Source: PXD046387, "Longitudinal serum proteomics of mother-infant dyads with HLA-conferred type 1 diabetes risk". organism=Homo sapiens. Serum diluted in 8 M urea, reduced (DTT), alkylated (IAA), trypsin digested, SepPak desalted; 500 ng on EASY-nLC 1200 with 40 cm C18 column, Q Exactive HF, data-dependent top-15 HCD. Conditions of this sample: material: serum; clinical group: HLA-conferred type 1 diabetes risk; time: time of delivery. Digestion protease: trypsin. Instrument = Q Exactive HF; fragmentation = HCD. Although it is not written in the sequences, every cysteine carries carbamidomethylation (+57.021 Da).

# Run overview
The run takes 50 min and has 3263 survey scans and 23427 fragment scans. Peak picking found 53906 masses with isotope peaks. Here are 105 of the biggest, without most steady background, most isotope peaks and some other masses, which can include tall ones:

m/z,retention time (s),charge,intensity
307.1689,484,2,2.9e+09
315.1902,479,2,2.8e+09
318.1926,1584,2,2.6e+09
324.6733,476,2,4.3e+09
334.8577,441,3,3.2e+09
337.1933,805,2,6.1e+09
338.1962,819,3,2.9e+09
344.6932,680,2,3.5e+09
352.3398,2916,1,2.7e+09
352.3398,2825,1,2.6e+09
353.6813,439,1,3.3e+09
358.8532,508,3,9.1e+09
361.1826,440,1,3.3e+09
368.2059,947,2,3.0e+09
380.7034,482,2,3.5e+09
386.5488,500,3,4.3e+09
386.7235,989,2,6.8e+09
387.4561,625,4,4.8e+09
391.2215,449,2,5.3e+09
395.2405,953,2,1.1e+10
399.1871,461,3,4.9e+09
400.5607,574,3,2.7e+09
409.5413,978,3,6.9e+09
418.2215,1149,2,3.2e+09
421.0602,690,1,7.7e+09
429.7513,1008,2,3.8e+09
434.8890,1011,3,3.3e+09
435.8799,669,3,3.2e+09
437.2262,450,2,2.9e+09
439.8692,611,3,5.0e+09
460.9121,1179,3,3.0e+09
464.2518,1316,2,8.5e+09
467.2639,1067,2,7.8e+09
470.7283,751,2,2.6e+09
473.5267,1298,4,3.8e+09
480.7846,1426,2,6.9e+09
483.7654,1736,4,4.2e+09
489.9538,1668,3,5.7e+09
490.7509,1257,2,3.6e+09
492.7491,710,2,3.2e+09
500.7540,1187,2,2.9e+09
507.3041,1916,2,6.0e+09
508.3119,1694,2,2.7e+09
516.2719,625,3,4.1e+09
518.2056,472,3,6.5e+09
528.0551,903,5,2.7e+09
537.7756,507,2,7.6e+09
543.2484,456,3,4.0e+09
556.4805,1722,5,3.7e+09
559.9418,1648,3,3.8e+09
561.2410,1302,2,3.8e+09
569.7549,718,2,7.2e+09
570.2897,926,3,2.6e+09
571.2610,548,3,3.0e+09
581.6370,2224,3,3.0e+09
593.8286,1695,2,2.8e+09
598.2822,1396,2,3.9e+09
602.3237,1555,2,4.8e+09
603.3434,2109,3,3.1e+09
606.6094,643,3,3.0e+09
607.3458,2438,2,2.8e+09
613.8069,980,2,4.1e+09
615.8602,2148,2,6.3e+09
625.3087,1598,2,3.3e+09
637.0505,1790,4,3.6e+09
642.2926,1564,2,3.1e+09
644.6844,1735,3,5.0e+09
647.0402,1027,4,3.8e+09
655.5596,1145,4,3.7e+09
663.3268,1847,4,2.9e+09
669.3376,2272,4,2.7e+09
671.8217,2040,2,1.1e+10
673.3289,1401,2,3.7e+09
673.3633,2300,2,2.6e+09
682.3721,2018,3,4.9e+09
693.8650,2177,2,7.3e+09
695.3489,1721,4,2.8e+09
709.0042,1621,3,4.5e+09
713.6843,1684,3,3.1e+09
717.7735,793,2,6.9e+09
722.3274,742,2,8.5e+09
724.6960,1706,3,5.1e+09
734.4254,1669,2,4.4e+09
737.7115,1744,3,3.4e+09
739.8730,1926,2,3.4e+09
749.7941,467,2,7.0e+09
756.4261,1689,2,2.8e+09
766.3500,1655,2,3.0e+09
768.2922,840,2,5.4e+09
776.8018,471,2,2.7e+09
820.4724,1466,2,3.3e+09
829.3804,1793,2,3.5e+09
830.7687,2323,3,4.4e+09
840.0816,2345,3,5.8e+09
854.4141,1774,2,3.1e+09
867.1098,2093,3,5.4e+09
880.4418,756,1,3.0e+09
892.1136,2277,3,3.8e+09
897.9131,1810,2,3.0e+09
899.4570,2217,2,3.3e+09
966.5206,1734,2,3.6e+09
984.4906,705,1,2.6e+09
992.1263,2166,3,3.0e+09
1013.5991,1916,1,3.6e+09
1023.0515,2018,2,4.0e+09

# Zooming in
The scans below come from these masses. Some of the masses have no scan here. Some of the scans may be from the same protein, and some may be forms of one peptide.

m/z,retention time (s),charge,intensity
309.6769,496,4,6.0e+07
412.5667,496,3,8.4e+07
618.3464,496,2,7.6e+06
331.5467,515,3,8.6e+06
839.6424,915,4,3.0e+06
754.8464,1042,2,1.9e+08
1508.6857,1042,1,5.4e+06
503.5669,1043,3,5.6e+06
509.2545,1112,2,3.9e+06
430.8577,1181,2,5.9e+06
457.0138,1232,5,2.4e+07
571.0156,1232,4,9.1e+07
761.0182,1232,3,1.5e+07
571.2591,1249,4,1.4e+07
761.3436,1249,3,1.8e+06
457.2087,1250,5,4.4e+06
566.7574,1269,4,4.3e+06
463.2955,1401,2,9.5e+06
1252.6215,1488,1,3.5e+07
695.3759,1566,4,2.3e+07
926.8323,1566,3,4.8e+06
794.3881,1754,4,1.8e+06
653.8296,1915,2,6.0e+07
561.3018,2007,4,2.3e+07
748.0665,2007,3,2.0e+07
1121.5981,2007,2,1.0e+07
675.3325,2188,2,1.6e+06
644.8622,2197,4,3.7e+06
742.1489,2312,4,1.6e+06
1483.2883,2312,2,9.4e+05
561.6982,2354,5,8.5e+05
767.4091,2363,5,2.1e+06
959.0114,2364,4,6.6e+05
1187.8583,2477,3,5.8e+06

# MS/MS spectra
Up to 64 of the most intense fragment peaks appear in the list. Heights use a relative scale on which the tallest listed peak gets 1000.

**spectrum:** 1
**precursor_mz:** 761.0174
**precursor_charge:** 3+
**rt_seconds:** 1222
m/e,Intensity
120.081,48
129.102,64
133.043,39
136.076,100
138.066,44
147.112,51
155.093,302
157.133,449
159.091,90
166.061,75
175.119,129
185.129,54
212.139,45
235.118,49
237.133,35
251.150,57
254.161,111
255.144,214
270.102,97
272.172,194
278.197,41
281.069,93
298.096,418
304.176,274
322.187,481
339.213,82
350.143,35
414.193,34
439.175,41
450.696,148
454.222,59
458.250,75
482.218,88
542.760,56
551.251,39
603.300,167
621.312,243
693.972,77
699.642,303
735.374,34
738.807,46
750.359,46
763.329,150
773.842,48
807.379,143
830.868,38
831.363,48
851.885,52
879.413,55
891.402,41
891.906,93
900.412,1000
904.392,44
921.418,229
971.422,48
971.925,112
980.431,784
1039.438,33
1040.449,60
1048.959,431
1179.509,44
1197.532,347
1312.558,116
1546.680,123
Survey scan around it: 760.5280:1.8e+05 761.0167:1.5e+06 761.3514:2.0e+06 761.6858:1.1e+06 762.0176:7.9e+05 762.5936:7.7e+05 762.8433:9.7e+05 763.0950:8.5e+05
Marked peaks: y1 +R (175.119); y2 +P (272.172); y3 +W (458.250); y4 +Y (621.312); y5 +E (750.359); y6 +G (807.379); y7 +N (921.418); y9 +FE (1197.532); y10 +D (1312.558); y12 +PH (1546.680); y12++ (773.842); y13++ +R (851.885); y14++ +P (900.412); y15++ +C (980.431); y16++ +H (1048.959); y16+++ (699.642); b2 +AI (185.129); b3 +H (322.187); b4 +C (482.218); b6 +PR (735.374); b9++ +PHD (542.760); b14++ (830.868); y2-H2O (254.161); y2-NH3 (255.144); y4-H2O (603.300); y7-NH3 (904.392); y14-NH3++ (891.906); y15-H2O++ (971.422); y15-NH3++ (971.925); y16-NH3++ (1040.449); b3-H2O (304.176); a2 (157.133); a4 (454.222); internal PH (235.118); internal IH (251.150); internal HC-CO (270.102); internal HC (298.096); internal PHD (350.143); internal CPR (414.193); internal HCPR (551.251); Imm-F (120.081); Imm-C(cam) (133.043); Imm-Y (136.076); Imm-W (159.091); b14++ isotope (831.363)
Likeliest peptide: AIHCPRPHDFENGEYWPR
Confidence in the match: confident, 99%
Protein: Complement factor B (CFB, P00751)

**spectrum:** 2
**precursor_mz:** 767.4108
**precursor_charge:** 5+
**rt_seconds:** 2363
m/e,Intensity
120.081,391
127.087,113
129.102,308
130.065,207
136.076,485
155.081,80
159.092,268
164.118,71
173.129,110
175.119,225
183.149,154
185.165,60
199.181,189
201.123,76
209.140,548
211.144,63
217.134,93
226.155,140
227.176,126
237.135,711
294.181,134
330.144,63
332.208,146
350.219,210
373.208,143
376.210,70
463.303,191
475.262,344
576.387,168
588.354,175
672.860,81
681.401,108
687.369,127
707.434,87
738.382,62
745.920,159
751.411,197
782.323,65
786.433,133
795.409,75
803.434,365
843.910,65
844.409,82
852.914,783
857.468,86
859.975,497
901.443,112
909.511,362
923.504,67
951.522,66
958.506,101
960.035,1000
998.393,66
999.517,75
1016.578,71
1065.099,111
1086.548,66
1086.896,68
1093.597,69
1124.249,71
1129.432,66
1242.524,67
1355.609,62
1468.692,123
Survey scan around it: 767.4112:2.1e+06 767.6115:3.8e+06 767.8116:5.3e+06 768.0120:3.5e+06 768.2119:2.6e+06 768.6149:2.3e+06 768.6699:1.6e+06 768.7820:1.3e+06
Marked peaks: y1 +R (175.119); y4 +GKD (475.262); y4+++ (159.092); y6 +YI (751.411); y6++ (376.210); y11++ (681.401); y12++ +E (745.920); y13++ +D (803.434); y14++ +I (859.975); y15++ +V (909.511); y16++ +T (960.035); y17++ +I (1016.578); y18++ +P (1065.099); y29+++ (1086.548); y30+++ +L (1124.249); b2 +HV (237.135); b3 +I (350.219); b4 +I (463.303); b5 +L (576.387); b6 +M (707.434); b8 +TD (923.504); b10 +GL (1093.597); b12++ +HN (672.860); b13++ +M (738.382); b15++ +GG (795.409); b16++ +D (852.914); b17++ +P (901.443); y16-NH3++ (951.522); b3-H2O (332.208); b16-H2O++ (843.910); b16-NH3++ (844.409); a2 (209.140); internal TV-CO (173.129); internal PI-CO (183.149); internal II-CO (199.181); internal TV (201.123); internal PI (211.144); internal II (227.176); Imm-Y (136.076)
Likeliest peptide: HVIILMTDGLHNMGGDPITVIDEIRDLLYIGKDR
Confidence in the match: confident, 99%
Protein: Complement factor B (CFB, P00751)

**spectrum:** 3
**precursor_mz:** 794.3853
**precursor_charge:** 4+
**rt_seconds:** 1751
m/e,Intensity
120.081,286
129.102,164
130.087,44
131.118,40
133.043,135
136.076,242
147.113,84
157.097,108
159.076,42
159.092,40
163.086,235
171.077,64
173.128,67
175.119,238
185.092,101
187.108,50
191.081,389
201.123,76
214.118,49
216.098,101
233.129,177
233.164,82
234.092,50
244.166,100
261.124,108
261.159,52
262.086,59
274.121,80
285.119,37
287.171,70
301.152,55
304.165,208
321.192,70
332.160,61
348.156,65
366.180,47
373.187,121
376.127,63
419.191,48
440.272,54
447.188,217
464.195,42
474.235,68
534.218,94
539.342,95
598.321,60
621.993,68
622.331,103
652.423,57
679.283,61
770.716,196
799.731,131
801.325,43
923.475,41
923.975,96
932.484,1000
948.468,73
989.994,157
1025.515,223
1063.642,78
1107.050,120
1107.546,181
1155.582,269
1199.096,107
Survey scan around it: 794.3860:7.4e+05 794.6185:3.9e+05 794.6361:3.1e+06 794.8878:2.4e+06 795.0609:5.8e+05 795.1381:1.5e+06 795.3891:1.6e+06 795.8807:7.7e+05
Marked peaks: y1 +R (175.119); y3 +HK (440.272); y4 +V (539.342); y5 +I (652.423); y10 (1063.642); y17++ (932.484); y17+++ (621.993); y18++ +D (989.994); y19++ +A (1025.515); y20++ +Y (1107.050); y21++ +P (1155.582); y21+++ (770.716); y22++ +S (1199.096); y22+++ (799.731); b1 +[Carbamyl]-F (191.081); b2 +L (304.165); b3 +C (464.195); b6 +TGG (679.283); y17-H2O++ (923.475); y17-NH3++ (923.975); a1 (163.086); internal GV-CO (129.102); internal GV (157.097); internal TG (159.076); internal SP (185.092); internal VS (187.108); internal GGV (214.118); internal NT (216.098); internal PY-CO (233.129); internal CT-CO (234.092); internal PY (261.124); internal CT (262.086); internal LC (274.121); internal GGVS (301.152); internal PYA (332.160); internal SPY (348.156); internal NTC (376.127); internal SPYA (419.191); internal PYAD (447.188); Imm-F (120.081); Imm-C(cam) (133.043); Imm-Y (136.076); y17+++ isotope (622.331); y20++ isotope (1107.546)
Likeliest peptide: [Carbamyl]-FLCTGGVSPYADPNTCRGDSGGPLIVHKR
Confidence in the match: probable, 90%
Protein: Complement factor B (CFB, P00751)

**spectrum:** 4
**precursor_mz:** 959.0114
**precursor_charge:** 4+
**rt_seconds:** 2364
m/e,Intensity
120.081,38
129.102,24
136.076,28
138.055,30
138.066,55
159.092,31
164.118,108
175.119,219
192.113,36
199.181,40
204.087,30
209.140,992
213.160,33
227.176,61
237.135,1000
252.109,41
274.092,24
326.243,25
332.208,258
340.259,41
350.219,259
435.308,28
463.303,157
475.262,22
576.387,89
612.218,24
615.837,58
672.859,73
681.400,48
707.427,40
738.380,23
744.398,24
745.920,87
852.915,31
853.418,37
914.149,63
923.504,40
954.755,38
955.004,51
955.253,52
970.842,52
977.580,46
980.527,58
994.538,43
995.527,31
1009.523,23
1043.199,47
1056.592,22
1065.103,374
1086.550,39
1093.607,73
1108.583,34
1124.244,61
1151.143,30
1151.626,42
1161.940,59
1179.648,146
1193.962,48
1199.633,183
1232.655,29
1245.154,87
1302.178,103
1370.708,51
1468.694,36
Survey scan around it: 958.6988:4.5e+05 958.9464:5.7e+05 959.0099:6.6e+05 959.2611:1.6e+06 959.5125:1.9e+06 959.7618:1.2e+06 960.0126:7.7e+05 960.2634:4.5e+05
Same neutral mass as scan 2, in a different charge state and at about the same time. Shared peaks include that scan's y1, y4, y4+++, y11++, y12++, y18++, y29+++ and y30+++.
Marked peaks: y1 +R (175.119); y4 +GKD (475.262); y4+++ (159.092); y8 (977.580); y11++ +IRD (681.400); y12++ +E (745.920); y18++ (1065.103); y21++ +GGD (1179.648); y22++ +M (1245.154); y23++ +N (1302.178); y24++ +H (1370.708); y24+++ (914.149); y26+++ +GL (970.842); y29+++ +MTD (1086.550); y30+++ +L (1124.244); y31+++ +I (1161.940); y32+++ +I (1199.633); y33+++ +V (1232.655); b2 +HV (237.135); b3 +I (350.219); b4 +I (463.303); b5 +L (576.387); b6 +M (707.427); b8 +TD (923.504); b9 +G (980.527); b10 +L (1093.607); b11++ +H (615.837); b12++ +N (672.859); b13++ +M (738.380); b16++ +GGD (852.915); y18-NH3++ (1056.592); b3-H2O (332.208); a2 (209.140); a4 (435.308); prec-NH3++++ (954.755); internal II-CO (199.181); internal VI (213.160); internal II (227.176); internal HN (252.109); internal VII (326.243); internal IIL (340.259); Imm-Y (136.076); b16++ isotope (853.418); prec-NH3++++ isotope (955.004); prec-NH3++++ 2nd isotope (955.253)
Likeliest peptide: HVIILMTDGLHNMGGDPITVIDEIRDLLYIGKDR
Confidence in the match: confident, 99%
Protein: Complement factor B (CFB, P00751)

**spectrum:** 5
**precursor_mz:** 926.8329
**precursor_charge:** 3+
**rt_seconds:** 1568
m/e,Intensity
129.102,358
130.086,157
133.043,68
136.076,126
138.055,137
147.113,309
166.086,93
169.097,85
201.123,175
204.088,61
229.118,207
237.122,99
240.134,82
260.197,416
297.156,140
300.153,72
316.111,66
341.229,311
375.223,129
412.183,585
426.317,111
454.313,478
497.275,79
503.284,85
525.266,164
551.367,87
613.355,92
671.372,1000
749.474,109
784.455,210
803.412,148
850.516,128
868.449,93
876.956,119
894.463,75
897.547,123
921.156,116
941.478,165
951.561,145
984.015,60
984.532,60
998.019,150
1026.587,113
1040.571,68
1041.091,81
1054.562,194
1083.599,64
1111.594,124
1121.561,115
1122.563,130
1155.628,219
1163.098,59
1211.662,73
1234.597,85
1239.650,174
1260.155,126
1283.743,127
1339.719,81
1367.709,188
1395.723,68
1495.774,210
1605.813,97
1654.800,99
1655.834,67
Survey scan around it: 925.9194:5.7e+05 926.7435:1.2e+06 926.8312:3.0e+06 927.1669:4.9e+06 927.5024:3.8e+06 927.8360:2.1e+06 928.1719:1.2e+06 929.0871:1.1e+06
Marked peaks: y1 +K (147.113); y2 +I (260.197); y3 +D (375.223); y4 +Q (503.284); y6 +PA (671.372); y7 +L (784.455); y8 +L (897.547); y9 +E (1026.587); y10 +E (1155.628); y20++ (1163.098); b3 +ALR (341.229); b4 +L (454.313); b5 +P (551.367); b7 +PT (749.474); b8 +T (850.516); b9 +T (951.561); b10 +C (1111.594); b11 +Q (1239.650); b12 +Q (1367.709); b13 +Q (1495.774); b15++ +KE (876.956); b16++ +E (941.478); b17++ +L (998.019); b18++ +L (1054.562); b22++ (1260.155); y1-H2O (129.102); y1-NH3 (130.086); b15-NH3++ (868.449); a4 (426.317); a10 (1083.599); a11 (1211.662); a12 (1339.719); prec-NH3+++ (921.156); internal PA (169.097); internal DI-CO (201.123); internal DI (229.118); internal PAQ (297.156); internal PTT (300.153); internal PAQD (412.183); internal PAQDI (525.266); Imm-C(cam) (133.043)
Likeliest peptide: ALRLPPTTTCQQQKEELLPAQDIK
Confidence in the match: confident, 99%
Protein: Complement factor B (CFB, P00751)

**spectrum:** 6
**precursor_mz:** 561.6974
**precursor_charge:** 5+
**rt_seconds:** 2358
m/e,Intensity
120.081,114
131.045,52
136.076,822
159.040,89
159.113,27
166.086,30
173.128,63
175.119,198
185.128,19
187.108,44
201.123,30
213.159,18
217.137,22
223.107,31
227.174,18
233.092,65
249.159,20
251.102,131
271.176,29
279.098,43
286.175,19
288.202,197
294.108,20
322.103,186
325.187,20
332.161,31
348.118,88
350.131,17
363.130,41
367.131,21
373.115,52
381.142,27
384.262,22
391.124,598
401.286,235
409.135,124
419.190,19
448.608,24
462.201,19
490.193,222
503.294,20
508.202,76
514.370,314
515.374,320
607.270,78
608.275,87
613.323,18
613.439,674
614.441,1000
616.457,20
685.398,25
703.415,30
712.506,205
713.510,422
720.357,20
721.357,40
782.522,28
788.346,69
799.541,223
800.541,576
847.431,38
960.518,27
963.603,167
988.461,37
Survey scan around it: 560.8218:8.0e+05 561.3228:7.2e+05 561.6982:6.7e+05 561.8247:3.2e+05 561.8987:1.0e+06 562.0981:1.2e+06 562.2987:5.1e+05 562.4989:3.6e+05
Marked peaks: y1 +R (175.119); y7 (788.346); y9 +SL (988.461); b4 (503.294); b6 +IS (703.415); b6-H2O (685.398); Imm-F (120.081)
Likeliest peptide: KNIFISPVSISMALAMLSLGTCGHTR
Confidence in the match: possible, 60%
Lower-ranked matches: something else - possible, 40%
Protein: Corticosteroid-binding globulin (SERPINA6, P08185), if the peptide is right

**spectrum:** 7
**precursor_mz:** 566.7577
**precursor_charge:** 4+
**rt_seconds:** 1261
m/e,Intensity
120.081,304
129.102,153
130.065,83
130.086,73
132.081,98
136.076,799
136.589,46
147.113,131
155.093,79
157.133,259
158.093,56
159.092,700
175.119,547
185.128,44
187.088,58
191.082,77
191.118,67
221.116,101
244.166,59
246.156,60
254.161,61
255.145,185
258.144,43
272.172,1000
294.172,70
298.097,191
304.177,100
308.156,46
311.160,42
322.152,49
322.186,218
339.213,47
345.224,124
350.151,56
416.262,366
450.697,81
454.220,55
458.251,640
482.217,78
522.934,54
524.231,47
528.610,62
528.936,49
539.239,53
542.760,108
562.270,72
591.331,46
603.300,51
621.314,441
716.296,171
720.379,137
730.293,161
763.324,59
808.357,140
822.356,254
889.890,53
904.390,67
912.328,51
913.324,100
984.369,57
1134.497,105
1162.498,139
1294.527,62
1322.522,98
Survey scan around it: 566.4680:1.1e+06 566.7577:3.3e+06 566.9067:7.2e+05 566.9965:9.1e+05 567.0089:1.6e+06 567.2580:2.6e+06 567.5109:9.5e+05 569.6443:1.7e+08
Compared with scan 1, this peptide measures about 17.03 Da lighter. Shared peaks include scan 1's b2, b3, b4, b9++, y1, y2, y3 and y4. Shifted by that mass, divided by the ion's charge: that scan's b14++ to 822.356, y7 to 904.390.
Marked peaks: y1 +R (175.119); y2 +P (272.172); y2++ (136.589); y3 +W (458.251); y4 +Y (621.314); y4++ (311.160); y7 +N[Ammonia-loss]GE (904.390); b2 +AI (185.128); b3 +H (322.186); b4 +C (482.217); b9++ (542.760); b11+++ +FE (454.220); b14++ +N[Ammonia-loss]GE (822.356); y1-NH3 (158.093); y2-H2O (254.161); y2-NH3 (255.145); y3-NH3++ (221.116); y4-H2O (603.300); y9-H2O (1162.498); b3-H2O (304.177); a2 (157.133); internal HC (298.097); internal YW (350.151); Imm-F (120.081); Imm-Y (136.076); Imm-W (159.092)
Likeliest peptide: AIHCPRPHDFEN[Ammonia-loss]GEYWPR
Confidence in the match: likely, 70%
Lower-ranked matches: something else - unlikely, 30%
Protein: Complement factor B (CFB, P00751), if the peptide is right

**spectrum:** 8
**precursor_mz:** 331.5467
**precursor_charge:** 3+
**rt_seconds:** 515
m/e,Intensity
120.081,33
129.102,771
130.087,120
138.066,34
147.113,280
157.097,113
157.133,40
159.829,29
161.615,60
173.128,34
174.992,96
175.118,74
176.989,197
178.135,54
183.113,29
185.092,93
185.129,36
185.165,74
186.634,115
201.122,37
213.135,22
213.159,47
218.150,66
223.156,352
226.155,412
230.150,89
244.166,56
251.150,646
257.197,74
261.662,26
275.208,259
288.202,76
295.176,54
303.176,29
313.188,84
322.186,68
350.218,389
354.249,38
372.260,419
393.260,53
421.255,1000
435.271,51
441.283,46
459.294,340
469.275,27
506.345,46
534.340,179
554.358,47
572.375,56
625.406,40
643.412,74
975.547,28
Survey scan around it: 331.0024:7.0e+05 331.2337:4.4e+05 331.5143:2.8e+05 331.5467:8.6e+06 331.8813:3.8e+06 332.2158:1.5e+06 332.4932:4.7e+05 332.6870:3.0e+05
Marked peaks: y1 +K (147.113); y2 +K (275.208); y3 +P (372.260); y3++ (186.634); y4 +S (459.294); y4++ (230.150); y5 +L (572.375); y6 +A (643.412); b2 +HL (251.150); b3 +V (350.218); b4 +A (421.255); b5 +L (534.340); y1-H2O (129.102); y1-NH3 (130.087); y2-H2O (257.197); y3-H2O (354.249); y4-H2O (441.283); y6-H2O (625.406); a2 (223.156); a4 (393.260); a5 (506.345); internal SP-CO (157.097); internal AL-CO (157.133); internal LS-CO (173.128); internal LS-H2O (183.113); internal SP (185.092); internal AL (185.129); internal LV-CO (185.165); internal LS (201.122); internal LV (213.159); internal PK (226.155); internal SPK-H2O (295.176); internal SPK (313.188)
Likeliest peptide: HLVALSPKK
Confidence in the match: confident, 99%
Protein: Corticosteroid-binding globulin (SERPINA6, P08185)

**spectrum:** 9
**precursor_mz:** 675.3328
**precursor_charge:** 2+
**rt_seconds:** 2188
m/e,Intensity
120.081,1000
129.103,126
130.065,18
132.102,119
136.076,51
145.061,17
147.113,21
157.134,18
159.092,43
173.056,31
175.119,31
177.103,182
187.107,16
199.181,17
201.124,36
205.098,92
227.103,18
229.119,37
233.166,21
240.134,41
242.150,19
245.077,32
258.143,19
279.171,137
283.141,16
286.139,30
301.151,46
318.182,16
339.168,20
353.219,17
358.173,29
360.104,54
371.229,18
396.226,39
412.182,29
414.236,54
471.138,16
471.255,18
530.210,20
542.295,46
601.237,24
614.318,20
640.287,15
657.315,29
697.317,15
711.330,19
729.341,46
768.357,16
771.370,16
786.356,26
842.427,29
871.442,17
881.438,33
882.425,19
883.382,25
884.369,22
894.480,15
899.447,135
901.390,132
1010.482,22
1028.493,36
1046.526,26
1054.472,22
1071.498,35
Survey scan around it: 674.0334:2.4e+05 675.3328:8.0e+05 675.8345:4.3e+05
Marked peaks: y1 +L (132.102); y2 +F (279.171); b1 +[Carbamyl]-E (173.056); b2 +K (301.151); b3 +L (414.236); b4 +Q (542.295); b5 +D (657.315); b7 +ED (901.390); b9 +LG (1071.498); y3-H2O (318.182); b2-H2O (283.141); b3-H2O (396.226); b6-H2O (768.357); b7-H2O (883.382); b7-NH3 (884.369); b9-NH3 (1054.472); a1 (145.061); internal GF-CO (177.103); internal DL-CO (201.124); internal GF (205.098); internal DL (229.119); internal LQ (242.150); internal DE (245.077); internal DLG (286.139); internal DED (360.104); Imm-F (120.081)
Likeliest peptide: [Carbamyl]-EKLQDEDLGFL
Confidence in the match: probable, 90%
Protein: Complement factor B (CFB, P00751)

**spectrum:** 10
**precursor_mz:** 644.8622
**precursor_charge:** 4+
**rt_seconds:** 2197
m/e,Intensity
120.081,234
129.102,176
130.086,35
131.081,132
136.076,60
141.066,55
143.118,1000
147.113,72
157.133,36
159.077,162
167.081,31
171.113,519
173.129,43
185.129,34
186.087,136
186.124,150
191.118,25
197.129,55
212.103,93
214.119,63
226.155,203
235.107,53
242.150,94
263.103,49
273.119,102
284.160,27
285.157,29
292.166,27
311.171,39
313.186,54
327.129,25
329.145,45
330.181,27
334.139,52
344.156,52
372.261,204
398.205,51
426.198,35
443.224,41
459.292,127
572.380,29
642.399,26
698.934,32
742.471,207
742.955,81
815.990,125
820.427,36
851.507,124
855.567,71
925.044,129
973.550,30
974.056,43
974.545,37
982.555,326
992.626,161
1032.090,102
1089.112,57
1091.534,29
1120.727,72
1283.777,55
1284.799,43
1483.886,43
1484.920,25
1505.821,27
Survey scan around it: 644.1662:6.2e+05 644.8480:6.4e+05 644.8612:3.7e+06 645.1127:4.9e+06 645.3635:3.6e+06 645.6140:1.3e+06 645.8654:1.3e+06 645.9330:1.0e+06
Compared with scan 8, this peptide measures about 1583.80 Da heavier. Shared peaks include scan 8's y1, y3, y4 and y5.
Marked peaks: y1 +K (147.113); y3 +PK (372.261); y4 +S (459.292); y5 +L (572.380); y8 +LVA (855.567); y9 +H (992.626); y10 +K (1120.727); y11 +Y (1283.777); y11++ (642.399); y12++ +L (698.934); y13 +S (1483.886); y14++ +F (815.990); y15++ +A (851.507); y16++ +F (925.044); y17++ +D (982.555); y18++ +V (1032.090); y19++ +N (1089.112); b2 +GL (171.113); b3 +A (242.150); y1-H2O (129.102); y1-NH3 (130.086); y17-H2O++ (973.550); b4-H2O (311.171); a2 (143.118); internal AS-CO (131.081); internal AS-H2O (141.066); internal LA-CO (157.133); internal AS (159.077); internal LA (185.129); internal AN (186.087); internal NV-CO (186.124); internal NV (214.119); internal PK (226.155); internal FS (235.107); internal DF (263.103); internal SAN (273.119); internal ANV (285.157); internal YK (292.166); internal SPK (313.186); internal NVD (329.145); internal DFA (334.139); internal ASAN (344.156); Imm-F (120.081); Imm-Y (136.076); y17-H2O++ isotope (974.056)
Likeliest peptide: GLASANVDFAFSLYKHLVALSPKK
Confidence in the match: confident, 99%
Protein: Corticosteroid-binding globulin (SERPINA6, P08185)

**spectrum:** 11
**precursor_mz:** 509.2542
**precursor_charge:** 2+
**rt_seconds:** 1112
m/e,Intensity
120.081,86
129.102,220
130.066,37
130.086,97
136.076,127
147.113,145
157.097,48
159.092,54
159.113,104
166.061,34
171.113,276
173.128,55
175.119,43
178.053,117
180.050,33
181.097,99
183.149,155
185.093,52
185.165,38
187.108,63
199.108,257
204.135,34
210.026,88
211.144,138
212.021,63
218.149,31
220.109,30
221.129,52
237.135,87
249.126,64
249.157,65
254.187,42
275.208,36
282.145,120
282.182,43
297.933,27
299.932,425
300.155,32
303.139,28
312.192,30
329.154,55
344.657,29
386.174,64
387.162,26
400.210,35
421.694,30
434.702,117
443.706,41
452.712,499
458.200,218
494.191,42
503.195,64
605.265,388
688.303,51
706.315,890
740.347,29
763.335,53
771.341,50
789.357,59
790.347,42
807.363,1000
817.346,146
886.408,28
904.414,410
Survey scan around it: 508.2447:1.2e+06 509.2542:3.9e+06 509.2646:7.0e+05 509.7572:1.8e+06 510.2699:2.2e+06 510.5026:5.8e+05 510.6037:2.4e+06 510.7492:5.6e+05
Marked peaks: y1 +R (175.119); y3 +N[Ammonia-loss]G (329.154); y4 +E (458.200); y5 +F (605.265); y5++ (303.139); y6 +T (706.315); y7 +T (807.363); y8 +P (904.414); y8++ (452.712); b2 +IP (211.144); b3 +T (312.192); y6-H2O (688.303); y6-H2O++ (344.657); y7-H2O (789.357); y8-H2O (886.408); y8-H2O++ (443.706); a2 (183.149); internal PT-CO (171.113); internal PT-H2O (181.097); internal PT (199.108); internal PTT-H2O (282.145); internal PTT (300.155); Imm-F (120.081)
Likeliest peptide: IPTTFEN[Ammonia-loss]GR
Confidence in the match: likely, 70%
Lower-ranked matches: something else - unlikely, 30%
Protein: Apolipoprotein D (APOD, P05090), if the peptide is right

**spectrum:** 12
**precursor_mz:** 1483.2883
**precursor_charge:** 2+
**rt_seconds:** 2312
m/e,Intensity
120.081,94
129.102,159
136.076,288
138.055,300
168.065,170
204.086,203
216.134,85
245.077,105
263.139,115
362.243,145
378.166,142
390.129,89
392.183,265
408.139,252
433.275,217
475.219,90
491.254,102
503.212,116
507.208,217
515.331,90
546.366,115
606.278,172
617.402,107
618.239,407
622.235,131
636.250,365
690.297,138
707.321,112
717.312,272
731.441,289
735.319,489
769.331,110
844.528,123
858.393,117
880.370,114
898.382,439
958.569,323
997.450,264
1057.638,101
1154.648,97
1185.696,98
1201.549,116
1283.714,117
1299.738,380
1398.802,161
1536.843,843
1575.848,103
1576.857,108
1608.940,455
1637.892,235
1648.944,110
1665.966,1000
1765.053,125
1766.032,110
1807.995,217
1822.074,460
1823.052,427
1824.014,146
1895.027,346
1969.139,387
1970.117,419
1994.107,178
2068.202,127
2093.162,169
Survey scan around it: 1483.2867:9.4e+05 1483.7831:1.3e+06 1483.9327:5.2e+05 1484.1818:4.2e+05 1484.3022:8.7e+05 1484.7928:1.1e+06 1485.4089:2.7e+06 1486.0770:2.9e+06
Marked peaks: y3 +SKK (362.243); y4 +A (433.275); y5 +L (546.366); y6 +A (617.402); y7 +N (731.441); y8 +I (844.528); y9 +N (958.569); y10 +V (1057.638); y11 +Q (1185.696); y12 +N (1299.738); y13 +V (1398.802); y15 +PL (1608.940); y16 +G (1665.966); y17 +V (1765.053); y18 +G (1822.074); y19 +F (1969.139); y20 +V (2068.202); b2 +ED (245.077); b3 +Y (408.139); b5 +LD (636.250); b6 +V (735.319); b7 +Y (898.382); b8 +V (997.450); b10 +FG (1201.549); y1-H2O (129.102); y16-NH3 (1648.944); b3-H2O (390.129); b4-H2O (503.212); b5-H2O (618.239); b6-H2O (717.312); b7-H2O (880.370); a6 (707.321); internal SK (216.134); internal VY (263.139); internal DVY (378.166); internal DYL (392.183); internal YLDV (491.254); internal DYLD (507.208); Imm-F (120.081); Imm-Y (136.076)
Likeliest peptide: EDYLDVYVFGVGPLVNQVNINALASKK
Confidence in the match: confident, 99%
Protein: Complement factor B (CFB, P00751)

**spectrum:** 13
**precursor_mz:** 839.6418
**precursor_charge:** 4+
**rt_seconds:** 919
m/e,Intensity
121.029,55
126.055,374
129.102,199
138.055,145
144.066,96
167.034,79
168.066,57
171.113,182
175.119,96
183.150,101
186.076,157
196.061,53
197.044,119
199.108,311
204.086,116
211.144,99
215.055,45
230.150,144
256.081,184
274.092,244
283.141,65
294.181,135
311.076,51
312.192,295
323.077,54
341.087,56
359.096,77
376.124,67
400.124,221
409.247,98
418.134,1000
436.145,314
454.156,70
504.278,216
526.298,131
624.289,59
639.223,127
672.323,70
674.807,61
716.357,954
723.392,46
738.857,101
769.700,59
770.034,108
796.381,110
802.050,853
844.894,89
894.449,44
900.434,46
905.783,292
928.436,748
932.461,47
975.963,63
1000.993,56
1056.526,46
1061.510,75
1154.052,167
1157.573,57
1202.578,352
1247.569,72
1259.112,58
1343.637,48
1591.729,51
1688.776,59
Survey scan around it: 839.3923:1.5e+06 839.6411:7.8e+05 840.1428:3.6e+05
Marked peaks: y6 (796.381); y8 +LF (1056.526); y9 +T (1157.573); y1-H2O (129.102); b13-NH3++ (674.807); b16-H2O (1688.776); b16-H2O++ (844.894)
Likeliest peptide: RAAGSDVDIDM[Oxidation]AFILDSAETTTLFQFNEMK isolated at M+3
Confidence in the match: unlikely, 35%
Lower-ranked matches: something else - likely, 65%
Protein: Collagen alpha-3(VI) chain (COL6A3, P12111), if the peptide is right

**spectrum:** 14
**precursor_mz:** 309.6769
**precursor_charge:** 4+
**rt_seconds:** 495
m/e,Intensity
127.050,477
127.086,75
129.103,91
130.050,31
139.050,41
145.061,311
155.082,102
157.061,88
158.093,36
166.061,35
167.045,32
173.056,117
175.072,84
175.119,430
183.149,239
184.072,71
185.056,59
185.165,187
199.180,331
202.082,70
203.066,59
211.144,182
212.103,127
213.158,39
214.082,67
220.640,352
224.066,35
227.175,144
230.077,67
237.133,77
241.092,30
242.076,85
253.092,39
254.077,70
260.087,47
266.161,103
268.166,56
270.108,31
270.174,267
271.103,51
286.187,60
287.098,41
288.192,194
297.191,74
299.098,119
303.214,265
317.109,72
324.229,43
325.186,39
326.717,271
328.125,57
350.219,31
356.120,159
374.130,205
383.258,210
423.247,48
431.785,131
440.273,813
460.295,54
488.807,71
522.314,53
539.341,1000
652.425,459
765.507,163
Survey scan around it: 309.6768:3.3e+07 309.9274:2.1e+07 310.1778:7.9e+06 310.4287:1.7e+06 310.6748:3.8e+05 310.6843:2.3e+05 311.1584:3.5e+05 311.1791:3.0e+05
Compared with scan 3, this peptide measures about 1938.83 Da lighter. Shared peaks include scan 3's y1, y3, y4 and y5.
Marked peaks: y1 +R (175.119); y2 +K (303.214); y3 +H (440.273); y3++ (220.640); y4 +V (539.341); y4++ (270.174); y5 +I (652.425); y5++ (326.717); y6 +L (765.507); y6++ (383.258); y7++ +P (431.785); y7+++ (288.192); y8++ +G (460.295); y9++ +G (488.807); b2 +GD (173.056); b3 +S (260.087); b4 +G (317.109); b5 +G (374.130); y1-NH3 (158.093); y2-NH3 (286.187); y3-NH3 (423.247); y4-NH3 (522.314); b3-H2O (242.076); b4-H2O (299.098); b5-H2O (356.120); a2 (145.061); internal GP-CO (127.086); internal GP (155.082); internal DS-CO (175.072); internal PL-CO (183.149); internal SGG-H2O (184.072); internal DS-H2O (185.056); internal IV-CO (185.165); internal LI-CO (199.180); internal SGG (202.082); internal DS (203.066); internal PL (211.144); internal GGP (212.103); internal IV (213.158); internal LI (227.175); internal VH (237.133); internal HK (266.161); internal GPL (268.166); internal PLI (324.229); internal GGPL (325.186); internal IVH (350.219)
Likeliest peptide: GDSGGPLIVHKR
Confidence in the match: confident, 99%
Protein: Complement factor B (CFB, P00751)

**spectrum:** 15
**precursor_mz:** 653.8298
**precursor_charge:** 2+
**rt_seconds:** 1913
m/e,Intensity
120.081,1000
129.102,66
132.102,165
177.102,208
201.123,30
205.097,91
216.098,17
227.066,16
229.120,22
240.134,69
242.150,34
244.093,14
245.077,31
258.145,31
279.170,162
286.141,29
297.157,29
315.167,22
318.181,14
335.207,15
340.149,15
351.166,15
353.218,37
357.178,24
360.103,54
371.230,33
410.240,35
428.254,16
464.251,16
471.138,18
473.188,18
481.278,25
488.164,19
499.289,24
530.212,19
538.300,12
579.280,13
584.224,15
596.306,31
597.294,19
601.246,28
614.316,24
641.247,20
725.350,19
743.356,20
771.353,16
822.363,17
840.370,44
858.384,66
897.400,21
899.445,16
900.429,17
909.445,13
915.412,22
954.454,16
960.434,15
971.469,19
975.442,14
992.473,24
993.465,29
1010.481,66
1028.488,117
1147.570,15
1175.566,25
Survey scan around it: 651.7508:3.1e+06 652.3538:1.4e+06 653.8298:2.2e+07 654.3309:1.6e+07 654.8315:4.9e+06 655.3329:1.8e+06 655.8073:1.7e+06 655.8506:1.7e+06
Compared with scan 9, the neutral mass is about 43.01 Da lighter. The peaks in common include scan 9's y1 and y2. Moved by the same mass: scan 9's b2 to 258.145, b3 to 371.230, b4 to 499.289, b5 to 614.316, b7 to 858.384.
Marked peaks: y1 +L (132.102); y2 +F (279.170); b2 +EK (258.145); b3 +L (371.230); b4 +Q (499.289); b5 +D (614.316); b6 +E (743.356); b7 +D (858.384); b8 +L (971.469); b9 +G (1028.488); b10 +F (1175.566); y3-H2O (318.181); b2-H2O (240.134); b3-H2O (353.218); b4-H2O (481.278); b5-H2O (596.306); b5-NH3 (597.294); b6-H2O (725.350); b7-H2O (840.370); b9-H2O (1010.481); b10-H2O++ (579.280); a10 (1147.570); internal GF-CO (177.102); internal DL-CO (201.123); internal GF (205.097); internal QD-CO (216.098); internal DE-H2O (227.066); internal DL (229.120); internal LQ (242.150); internal QD (244.093); internal DE (245.077); internal DLG (286.141); internal LQD (357.178); internal DED (360.103); internal DEDL (473.188); internal QDED (488.164); Imm-F (120.081)
Likeliest peptide: EKLQDEDLGFL
Confidence in the match: confident, 99%
Protein: Complement factor B (CFB, P00751)

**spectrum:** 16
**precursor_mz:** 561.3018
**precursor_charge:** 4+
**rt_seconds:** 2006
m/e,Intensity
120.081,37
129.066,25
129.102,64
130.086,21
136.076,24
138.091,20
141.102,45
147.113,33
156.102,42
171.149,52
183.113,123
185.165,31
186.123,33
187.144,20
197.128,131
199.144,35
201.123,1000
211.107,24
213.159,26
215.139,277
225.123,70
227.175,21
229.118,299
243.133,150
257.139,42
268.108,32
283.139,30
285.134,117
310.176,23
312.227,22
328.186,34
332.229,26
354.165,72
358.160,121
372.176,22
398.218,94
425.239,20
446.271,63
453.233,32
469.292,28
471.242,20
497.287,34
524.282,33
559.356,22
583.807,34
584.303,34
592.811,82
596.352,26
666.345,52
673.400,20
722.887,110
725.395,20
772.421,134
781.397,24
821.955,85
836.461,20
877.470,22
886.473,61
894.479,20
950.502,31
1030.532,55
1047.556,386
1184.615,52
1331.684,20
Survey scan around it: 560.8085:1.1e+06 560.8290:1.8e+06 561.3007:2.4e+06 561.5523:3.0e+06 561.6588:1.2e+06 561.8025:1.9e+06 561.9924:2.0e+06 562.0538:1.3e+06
Marked peaks: y1 +K (147.113); y3 +GK (332.229); y4 +N (446.271); y5 +I (559.356); y6 +N (673.400); y7 +Y (836.461); y8 +N (950.502); y9 +P (1047.556); y9++ (524.282); y10 +H (1184.615); y10++ (592.811); y11 +F (1331.684); y11++ (666.345); y12++ +L (722.887); y13++ +V (772.421); y14++ +V (821.955); y15++ +E (886.473); b2 +DL (229.118); b3 +E (358.160); b4 +I (471.242); y1-H2O (129.102); y1-NH3 (130.086); y9-NH3 (1030.532); y10-NH3++ (584.303); y15-H2O++ (877.470); b2-H2O (211.107); b4-H2O (453.233); a2 (201.123); internal VV-CO (171.149); internal VL-CO (185.165); internal GK (186.123); internal VV (199.144); internal VL (213.159); internal LE-CO (215.139); internal LE-H2O (225.123); internal LE (243.133); internal FH-CO (257.139); internal FH (285.134); internal EVV-H2O (310.176); internal VVL (312.227); internal EVV (328.186); internal EIE-H2O (354.165); internal EIE (372.176); internal LFH (398.218); internal VLFH (497.287); Imm-F (120.081); Imm-Y (136.076)
Likeliest peptide: DLEIEVVLFHPNYNINGKK
Confidence in the match: confident, 99%
Protein: Complement factor B (CFB, P00751)

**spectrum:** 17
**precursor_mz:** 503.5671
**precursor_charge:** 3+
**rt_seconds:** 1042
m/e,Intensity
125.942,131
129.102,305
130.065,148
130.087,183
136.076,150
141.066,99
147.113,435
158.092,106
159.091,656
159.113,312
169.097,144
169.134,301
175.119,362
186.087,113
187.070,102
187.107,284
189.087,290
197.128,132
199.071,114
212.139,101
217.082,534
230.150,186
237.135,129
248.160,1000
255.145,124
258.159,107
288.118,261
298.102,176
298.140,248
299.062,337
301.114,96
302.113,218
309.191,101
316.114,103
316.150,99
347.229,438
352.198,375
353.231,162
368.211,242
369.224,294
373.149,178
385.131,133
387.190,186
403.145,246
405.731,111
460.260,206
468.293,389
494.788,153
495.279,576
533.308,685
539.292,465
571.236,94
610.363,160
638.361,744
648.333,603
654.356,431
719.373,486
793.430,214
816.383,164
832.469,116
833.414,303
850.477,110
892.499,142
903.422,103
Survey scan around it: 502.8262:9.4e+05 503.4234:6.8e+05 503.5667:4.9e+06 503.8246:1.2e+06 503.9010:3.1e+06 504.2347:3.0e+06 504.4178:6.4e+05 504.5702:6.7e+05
Marked peaks: y1 +K (147.113); y2 +T (248.160); y3 +V (347.229); y4 +W (533.308); y5 +D (648.333); y6 +A (719.373); y7 +N (833.414); b2 +VS (187.107); b3 +E (316.150); b4 +A (387.190); y1-H2O (129.102); y1-NH3 (130.087); y2-H2O (230.150); y7-NH3 (816.383); y8-NH3 (903.422); b2-H2O (169.097); b3-H2O (298.140); b6-H2O (571.236); a2 (159.113); internal SEA (288.118); internal EAD-H2O (298.102); internal NAD (301.114); internal EAD (316.114); internal ADW (373.149); internal SEAD (403.145); Imm-W (159.091)
Likeliest peptide: VSEADSSNADWVTK
Confidence in the match: confident, 99%
Protein: Complement factor B (CFB, P00751)

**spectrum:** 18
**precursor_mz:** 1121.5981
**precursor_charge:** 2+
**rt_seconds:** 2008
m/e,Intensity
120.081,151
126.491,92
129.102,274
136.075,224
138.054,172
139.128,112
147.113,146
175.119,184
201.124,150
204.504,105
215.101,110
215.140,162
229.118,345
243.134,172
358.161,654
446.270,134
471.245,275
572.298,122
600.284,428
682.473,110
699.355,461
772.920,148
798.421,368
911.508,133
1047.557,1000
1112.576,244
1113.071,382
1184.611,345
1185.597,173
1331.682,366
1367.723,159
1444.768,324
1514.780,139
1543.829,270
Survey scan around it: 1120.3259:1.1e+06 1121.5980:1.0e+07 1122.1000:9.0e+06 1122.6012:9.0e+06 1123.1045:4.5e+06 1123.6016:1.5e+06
Same neutral mass as scan 16, in a different charge state and at about the same time. The peaks in common include that scan's b2, b3, b4, y1, y4, y9, y10 and y11.
Marked peaks: y1 +K (147.113); y4 +NGK (446.270); y9 (1047.557); y10 +H (1184.611); y11 +F (1331.682); y12 +L (1444.768); y13 +V (1543.829); b2 +DL (229.118); b3 +E (358.161); b4 +I (471.245); b5 +E (600.284); b6 +V (699.355); b7 +V (798.421); b8 +L (911.508); y1-H2O (129.102); a2 (201.124); prec-NH3++ (1113.071); internal LE-CO (215.140); internal LE (243.134); Imm-F (120.081); Imm-Y (136.075)
Likeliest peptide: DLEIEVVLFHPNYNINGKK
Confidence in the match: confident, 99%
Protein: Complement factor B (CFB, P00751)

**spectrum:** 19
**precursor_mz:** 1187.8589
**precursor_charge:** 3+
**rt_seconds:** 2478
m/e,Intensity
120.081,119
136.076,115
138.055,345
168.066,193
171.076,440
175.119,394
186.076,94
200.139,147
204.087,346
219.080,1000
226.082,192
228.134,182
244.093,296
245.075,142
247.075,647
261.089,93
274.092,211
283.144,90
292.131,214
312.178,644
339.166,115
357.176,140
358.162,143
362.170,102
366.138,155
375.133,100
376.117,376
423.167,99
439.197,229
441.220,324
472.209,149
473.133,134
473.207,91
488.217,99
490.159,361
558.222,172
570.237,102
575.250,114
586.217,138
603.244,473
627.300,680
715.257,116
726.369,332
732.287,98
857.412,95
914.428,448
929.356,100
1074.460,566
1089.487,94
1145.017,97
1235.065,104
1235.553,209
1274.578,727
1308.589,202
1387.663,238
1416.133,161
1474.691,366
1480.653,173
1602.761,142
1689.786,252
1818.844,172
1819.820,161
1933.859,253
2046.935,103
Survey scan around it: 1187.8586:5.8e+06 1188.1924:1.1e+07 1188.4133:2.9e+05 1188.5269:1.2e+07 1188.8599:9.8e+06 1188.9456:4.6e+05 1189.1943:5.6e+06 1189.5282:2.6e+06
Marked peaks: y1 +R (175.119); y2 +H (312.178); y3 +E (441.220); y4 +W (627.300); y5 +V (726.369); y6 +M (857.412); y7 +G (914.428); y8 +C (1074.460); y10 +SL (1274.578); y11 +L (1387.663); y12 +S (1474.691); y13 +Q (1602.761); y14 +S (1689.786); y16 +DE (1933.859); y17 +I (2046.935); y18++ +M (1089.487); y21++ +FYQ (1308.589); b2 +DM (247.075); b3 +E (376.117); b4 +N (490.159); b5 +L (603.244); b6 +E (732.287); y19-NH3++ (1145.017); b4-NH3 (473.133); b5-NH3 (586.217); b6-NH3 (715.257); b8-NH3 (929.356); a2 (219.080); a5 (575.250); internal NL-CO (200.139); internal EN-H2O (226.082); internal NL (228.134); internal EN (244.093); internal ED (245.075); internal ME (261.089); internal YQ (292.131); internal ENL-H2O (339.166); internal ENL (357.176); internal LED (358.162); internal DVF (362.170); internal MEN (375.133); internal YQM (423.167); internal FYQ (439.197); internal MENL (488.217); internal FYQM (570.237); Imm-F (120.081); Imm-Y (136.076)
Likeliest peptide: DMENLEDVFYQMIDESQSLSLCGMVWEHR
Confidence in the match: probable, 90%
Protein: Complement factor B (CFB, P00751)

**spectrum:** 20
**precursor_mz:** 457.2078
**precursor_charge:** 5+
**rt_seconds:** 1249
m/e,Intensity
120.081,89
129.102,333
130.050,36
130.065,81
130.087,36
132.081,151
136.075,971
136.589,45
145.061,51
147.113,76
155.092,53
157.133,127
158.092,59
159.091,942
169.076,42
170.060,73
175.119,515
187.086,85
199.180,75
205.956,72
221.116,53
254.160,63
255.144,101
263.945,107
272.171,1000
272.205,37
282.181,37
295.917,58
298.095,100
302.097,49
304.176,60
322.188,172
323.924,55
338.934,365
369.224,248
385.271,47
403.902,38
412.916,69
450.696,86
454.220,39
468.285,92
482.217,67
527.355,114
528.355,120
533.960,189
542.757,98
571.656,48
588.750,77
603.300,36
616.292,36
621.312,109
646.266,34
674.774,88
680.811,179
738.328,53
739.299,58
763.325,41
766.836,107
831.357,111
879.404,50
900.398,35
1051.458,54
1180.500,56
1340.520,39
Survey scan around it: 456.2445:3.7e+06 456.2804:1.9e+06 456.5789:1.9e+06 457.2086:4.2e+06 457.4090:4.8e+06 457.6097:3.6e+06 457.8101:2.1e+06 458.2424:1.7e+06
Relative to scan 1, the neutral mass is about 0.97 Da heavier. Recurring here: scan 1's b3, b4, b9++, y1, y2 and y4. Shifted by that mass, divided by the ion's charge: that scan's b14++ to 831.357.
Marked peaks: y1 +R (175.119); y2 +P (272.171); y2++ (136.589); y4 +YW (621.312); b3 +AIH (322.188); b4 +C (482.217); b9++ (542.757); b10++ +F (616.292); b11++ +E (680.811); b12++ +N[Deamidated] (738.328); b13++ +G (766.836); b14++ +E (831.357); y1-NH3 (158.092); y2-H2O (254.160); y2-NH3 (255.144); y3-NH3++ (221.116); y4-H2O (603.300); y9-H2O (1180.500); b3-H2O (304.176); a2 (157.133); a4 (454.220); internal HC (298.095); internal EN[Deamidated]G (302.097); Imm-F (120.081); Imm-Y (136.075); Imm-W (159.091)
Likeliest peptide: AIHCPRPHDFEN[Deamidated]GEYWPR
Confidence in the match: confident, 98%
Protein: Complement factor B (CFB, P00751)

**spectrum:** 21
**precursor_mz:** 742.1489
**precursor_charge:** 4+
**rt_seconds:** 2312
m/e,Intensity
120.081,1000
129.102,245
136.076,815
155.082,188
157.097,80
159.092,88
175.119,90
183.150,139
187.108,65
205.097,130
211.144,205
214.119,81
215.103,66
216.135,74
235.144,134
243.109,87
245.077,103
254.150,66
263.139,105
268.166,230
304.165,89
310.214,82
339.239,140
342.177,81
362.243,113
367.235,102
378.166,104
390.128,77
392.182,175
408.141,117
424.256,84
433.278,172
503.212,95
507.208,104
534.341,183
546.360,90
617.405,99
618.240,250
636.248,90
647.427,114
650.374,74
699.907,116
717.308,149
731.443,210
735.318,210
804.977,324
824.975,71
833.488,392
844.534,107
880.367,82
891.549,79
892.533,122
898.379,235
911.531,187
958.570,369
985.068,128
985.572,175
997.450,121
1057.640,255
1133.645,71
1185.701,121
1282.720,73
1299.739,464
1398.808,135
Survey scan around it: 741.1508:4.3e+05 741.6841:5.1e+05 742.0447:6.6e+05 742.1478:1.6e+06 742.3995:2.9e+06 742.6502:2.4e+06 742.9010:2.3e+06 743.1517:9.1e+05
Same neutral mass as scan 12, at another charge and at about the same time. The peaks in common include scan 12's y6, y7, y8, y9, y10, y11, y12 and y13.
Marked peaks: y3 +SKK (362.243); y4 +A (433.278); y5 +L (546.360); y6 +A (617.405); y7 +N (731.443); y8 +I (844.534); y9 +N (958.570); y10 +V (1057.640); y11 +Q (1185.701); y12 +N (1299.739); y12++ (650.374); y13 +V (1398.808); y13++ (699.907); y15++ +PL (804.977); y16++ +G (833.488); y18++ +GV (911.531); y19++ +F (985.068); b2 +ED (245.077); b3 +Y (408.141); b5 +LD (636.248); b6 +V (735.318); b7 +Y (898.379); b8 +V (997.450); y1-H2O (129.102); y12-NH3 (1282.720); y16-NH3++ (824.975); b3-H2O (390.128); b4-H2O (503.212); b5-H2O (618.240); b6-H2O (717.308); b7-H2O (880.367); internal GP (155.082); internal GV (157.097); internal PL-CO (183.150); internal DV-CO (187.108); internal FG (205.097); internal PL (211.144); internal VN (214.119); internal DV (215.103); internal SK (216.135); internal VY-CO (235.144); internal NQ (243.109); internal VGP (254.150); internal VY (263.139); internal GPL (268.166); internal VFG (304.165); internal PLV (310.214); internal VNQ (342.177); internal VGPL (367.235); internal DVY (378.166); internal DYL (392.182); internal PLVN (424.256); internal DYLD (507.208); Imm-F (120.081); Imm-Y (136.076); y19++ isotope (985.572)
Likeliest peptide: EDYLDVYVFGVGPLVNQVNINALASKK
Confidence in the match: confident, 99%
Protein: Complement factor B (CFB, P00751)

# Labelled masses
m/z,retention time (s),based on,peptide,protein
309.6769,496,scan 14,GDSGGPLIVHKR,CFB
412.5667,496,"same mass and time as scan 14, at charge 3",GDSGGPLIVHKR,CFB
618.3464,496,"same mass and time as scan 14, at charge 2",GDSGGPLIVHKR,CFB
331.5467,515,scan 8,HLVALSPKK,SERPINA6
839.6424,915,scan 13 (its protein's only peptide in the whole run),RAAGSDVDIDM[Oxidation]AFILDSAETTTLFQFNEMK isolated at M+3 (only a guess),"COL6A3, if the peptide is right (rests on one peptide)"
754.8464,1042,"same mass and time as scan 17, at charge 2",VSEADSSNADWVTK,CFB
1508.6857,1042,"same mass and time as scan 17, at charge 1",VSEADSSNADWVTK,CFB
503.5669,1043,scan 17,VSEADSSNADWVTK,CFB
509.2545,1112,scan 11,IPTTFEN[Ammonia-loss]GR (uncertain),"APOD, if the peptide is right"
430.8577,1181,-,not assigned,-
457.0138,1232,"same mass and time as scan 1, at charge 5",AIHCPRPHDFENGEYWPR,CFB
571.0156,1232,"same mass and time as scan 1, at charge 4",AIHCPRPHDFENGEYWPR,CFB
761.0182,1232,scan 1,AIHCPRPHDFENGEYWPR,CFB
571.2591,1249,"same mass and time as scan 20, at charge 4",AIHCPRPHDFEN[Deamidated]GEYWPR,CFB
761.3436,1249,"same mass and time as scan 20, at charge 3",AIHCPRPHDFEN[Deamidated]GEYWPR,CFB
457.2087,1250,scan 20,AIHCPRPHDFEN[Deamidated]GEYWPR,CFB
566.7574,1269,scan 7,AIHCPRPHDFEN[Ammonia-loss]GEYWPR (uncertain),"CFB, if the peptide is right"
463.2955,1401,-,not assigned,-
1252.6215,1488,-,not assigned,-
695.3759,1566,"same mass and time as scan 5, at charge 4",ALRLPPTTTCQQQKEELLPAQDIK,CFB
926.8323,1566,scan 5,ALRLPPTTTCQQQKEELLPAQDIK,CFB
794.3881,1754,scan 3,[Carbamyl]-FLCTGGVSPYADPNTCRGDSGGPLIVHKR,CFB
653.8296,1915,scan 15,EKLQDEDLGFL,CFB
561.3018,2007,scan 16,DLEIEVVLFHPNYNINGKK,CFB
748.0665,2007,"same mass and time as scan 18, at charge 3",DLEIEVVLFHPNYNINGKK,CFB
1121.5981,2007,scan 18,DLEIEVVLFHPNYNINGKK,CFB
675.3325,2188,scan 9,[Carbamyl]-EKLQDEDLGFL,CFB
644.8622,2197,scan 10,GLASANVDFAFSLYKHLVALSPKK,SERPINA6
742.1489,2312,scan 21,EDYLDVYVFGVGPLVNQVNINALASKK,CFB
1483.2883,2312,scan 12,EDYLDVYVFGVGPLVNQVNINALASKK,CFB
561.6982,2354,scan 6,KNIFISPVSISMALAMLSLGTCGHTR (uncertain),"SERPINA6, if the peptide is right"
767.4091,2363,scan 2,HVIILMTDGLHNMGGDPITVIDEIRDLLYIGKDR,CFB
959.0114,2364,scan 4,HVIILMTDGLHNMGGDPITVIDEIRDLLYIGKDR,CFB
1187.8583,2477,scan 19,DMENLEDVFYQMIDESQSLSLCGMVWEHR,CFB

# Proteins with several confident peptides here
- Scans 1, 2, 3, 4, 5, 9, 12, 14, 15, 16, 17, 18, 19, 20 and 21: 10 peptides of Complement factor B (CFB, P00751). These scans cover residues 100-117, 324-337, 382-415, 420-446, 457-485, 547-565, 606-629, 680-708 and 754-764 of its 764 residues. Scan 7 may belong here too.
- Scans 8 and 10: 2 peptides of Corticosteroid-binding globulin (SERPINA6, P08185). These scans cover residues 38-61 of its 405 residues. Scan 6 may belong here too.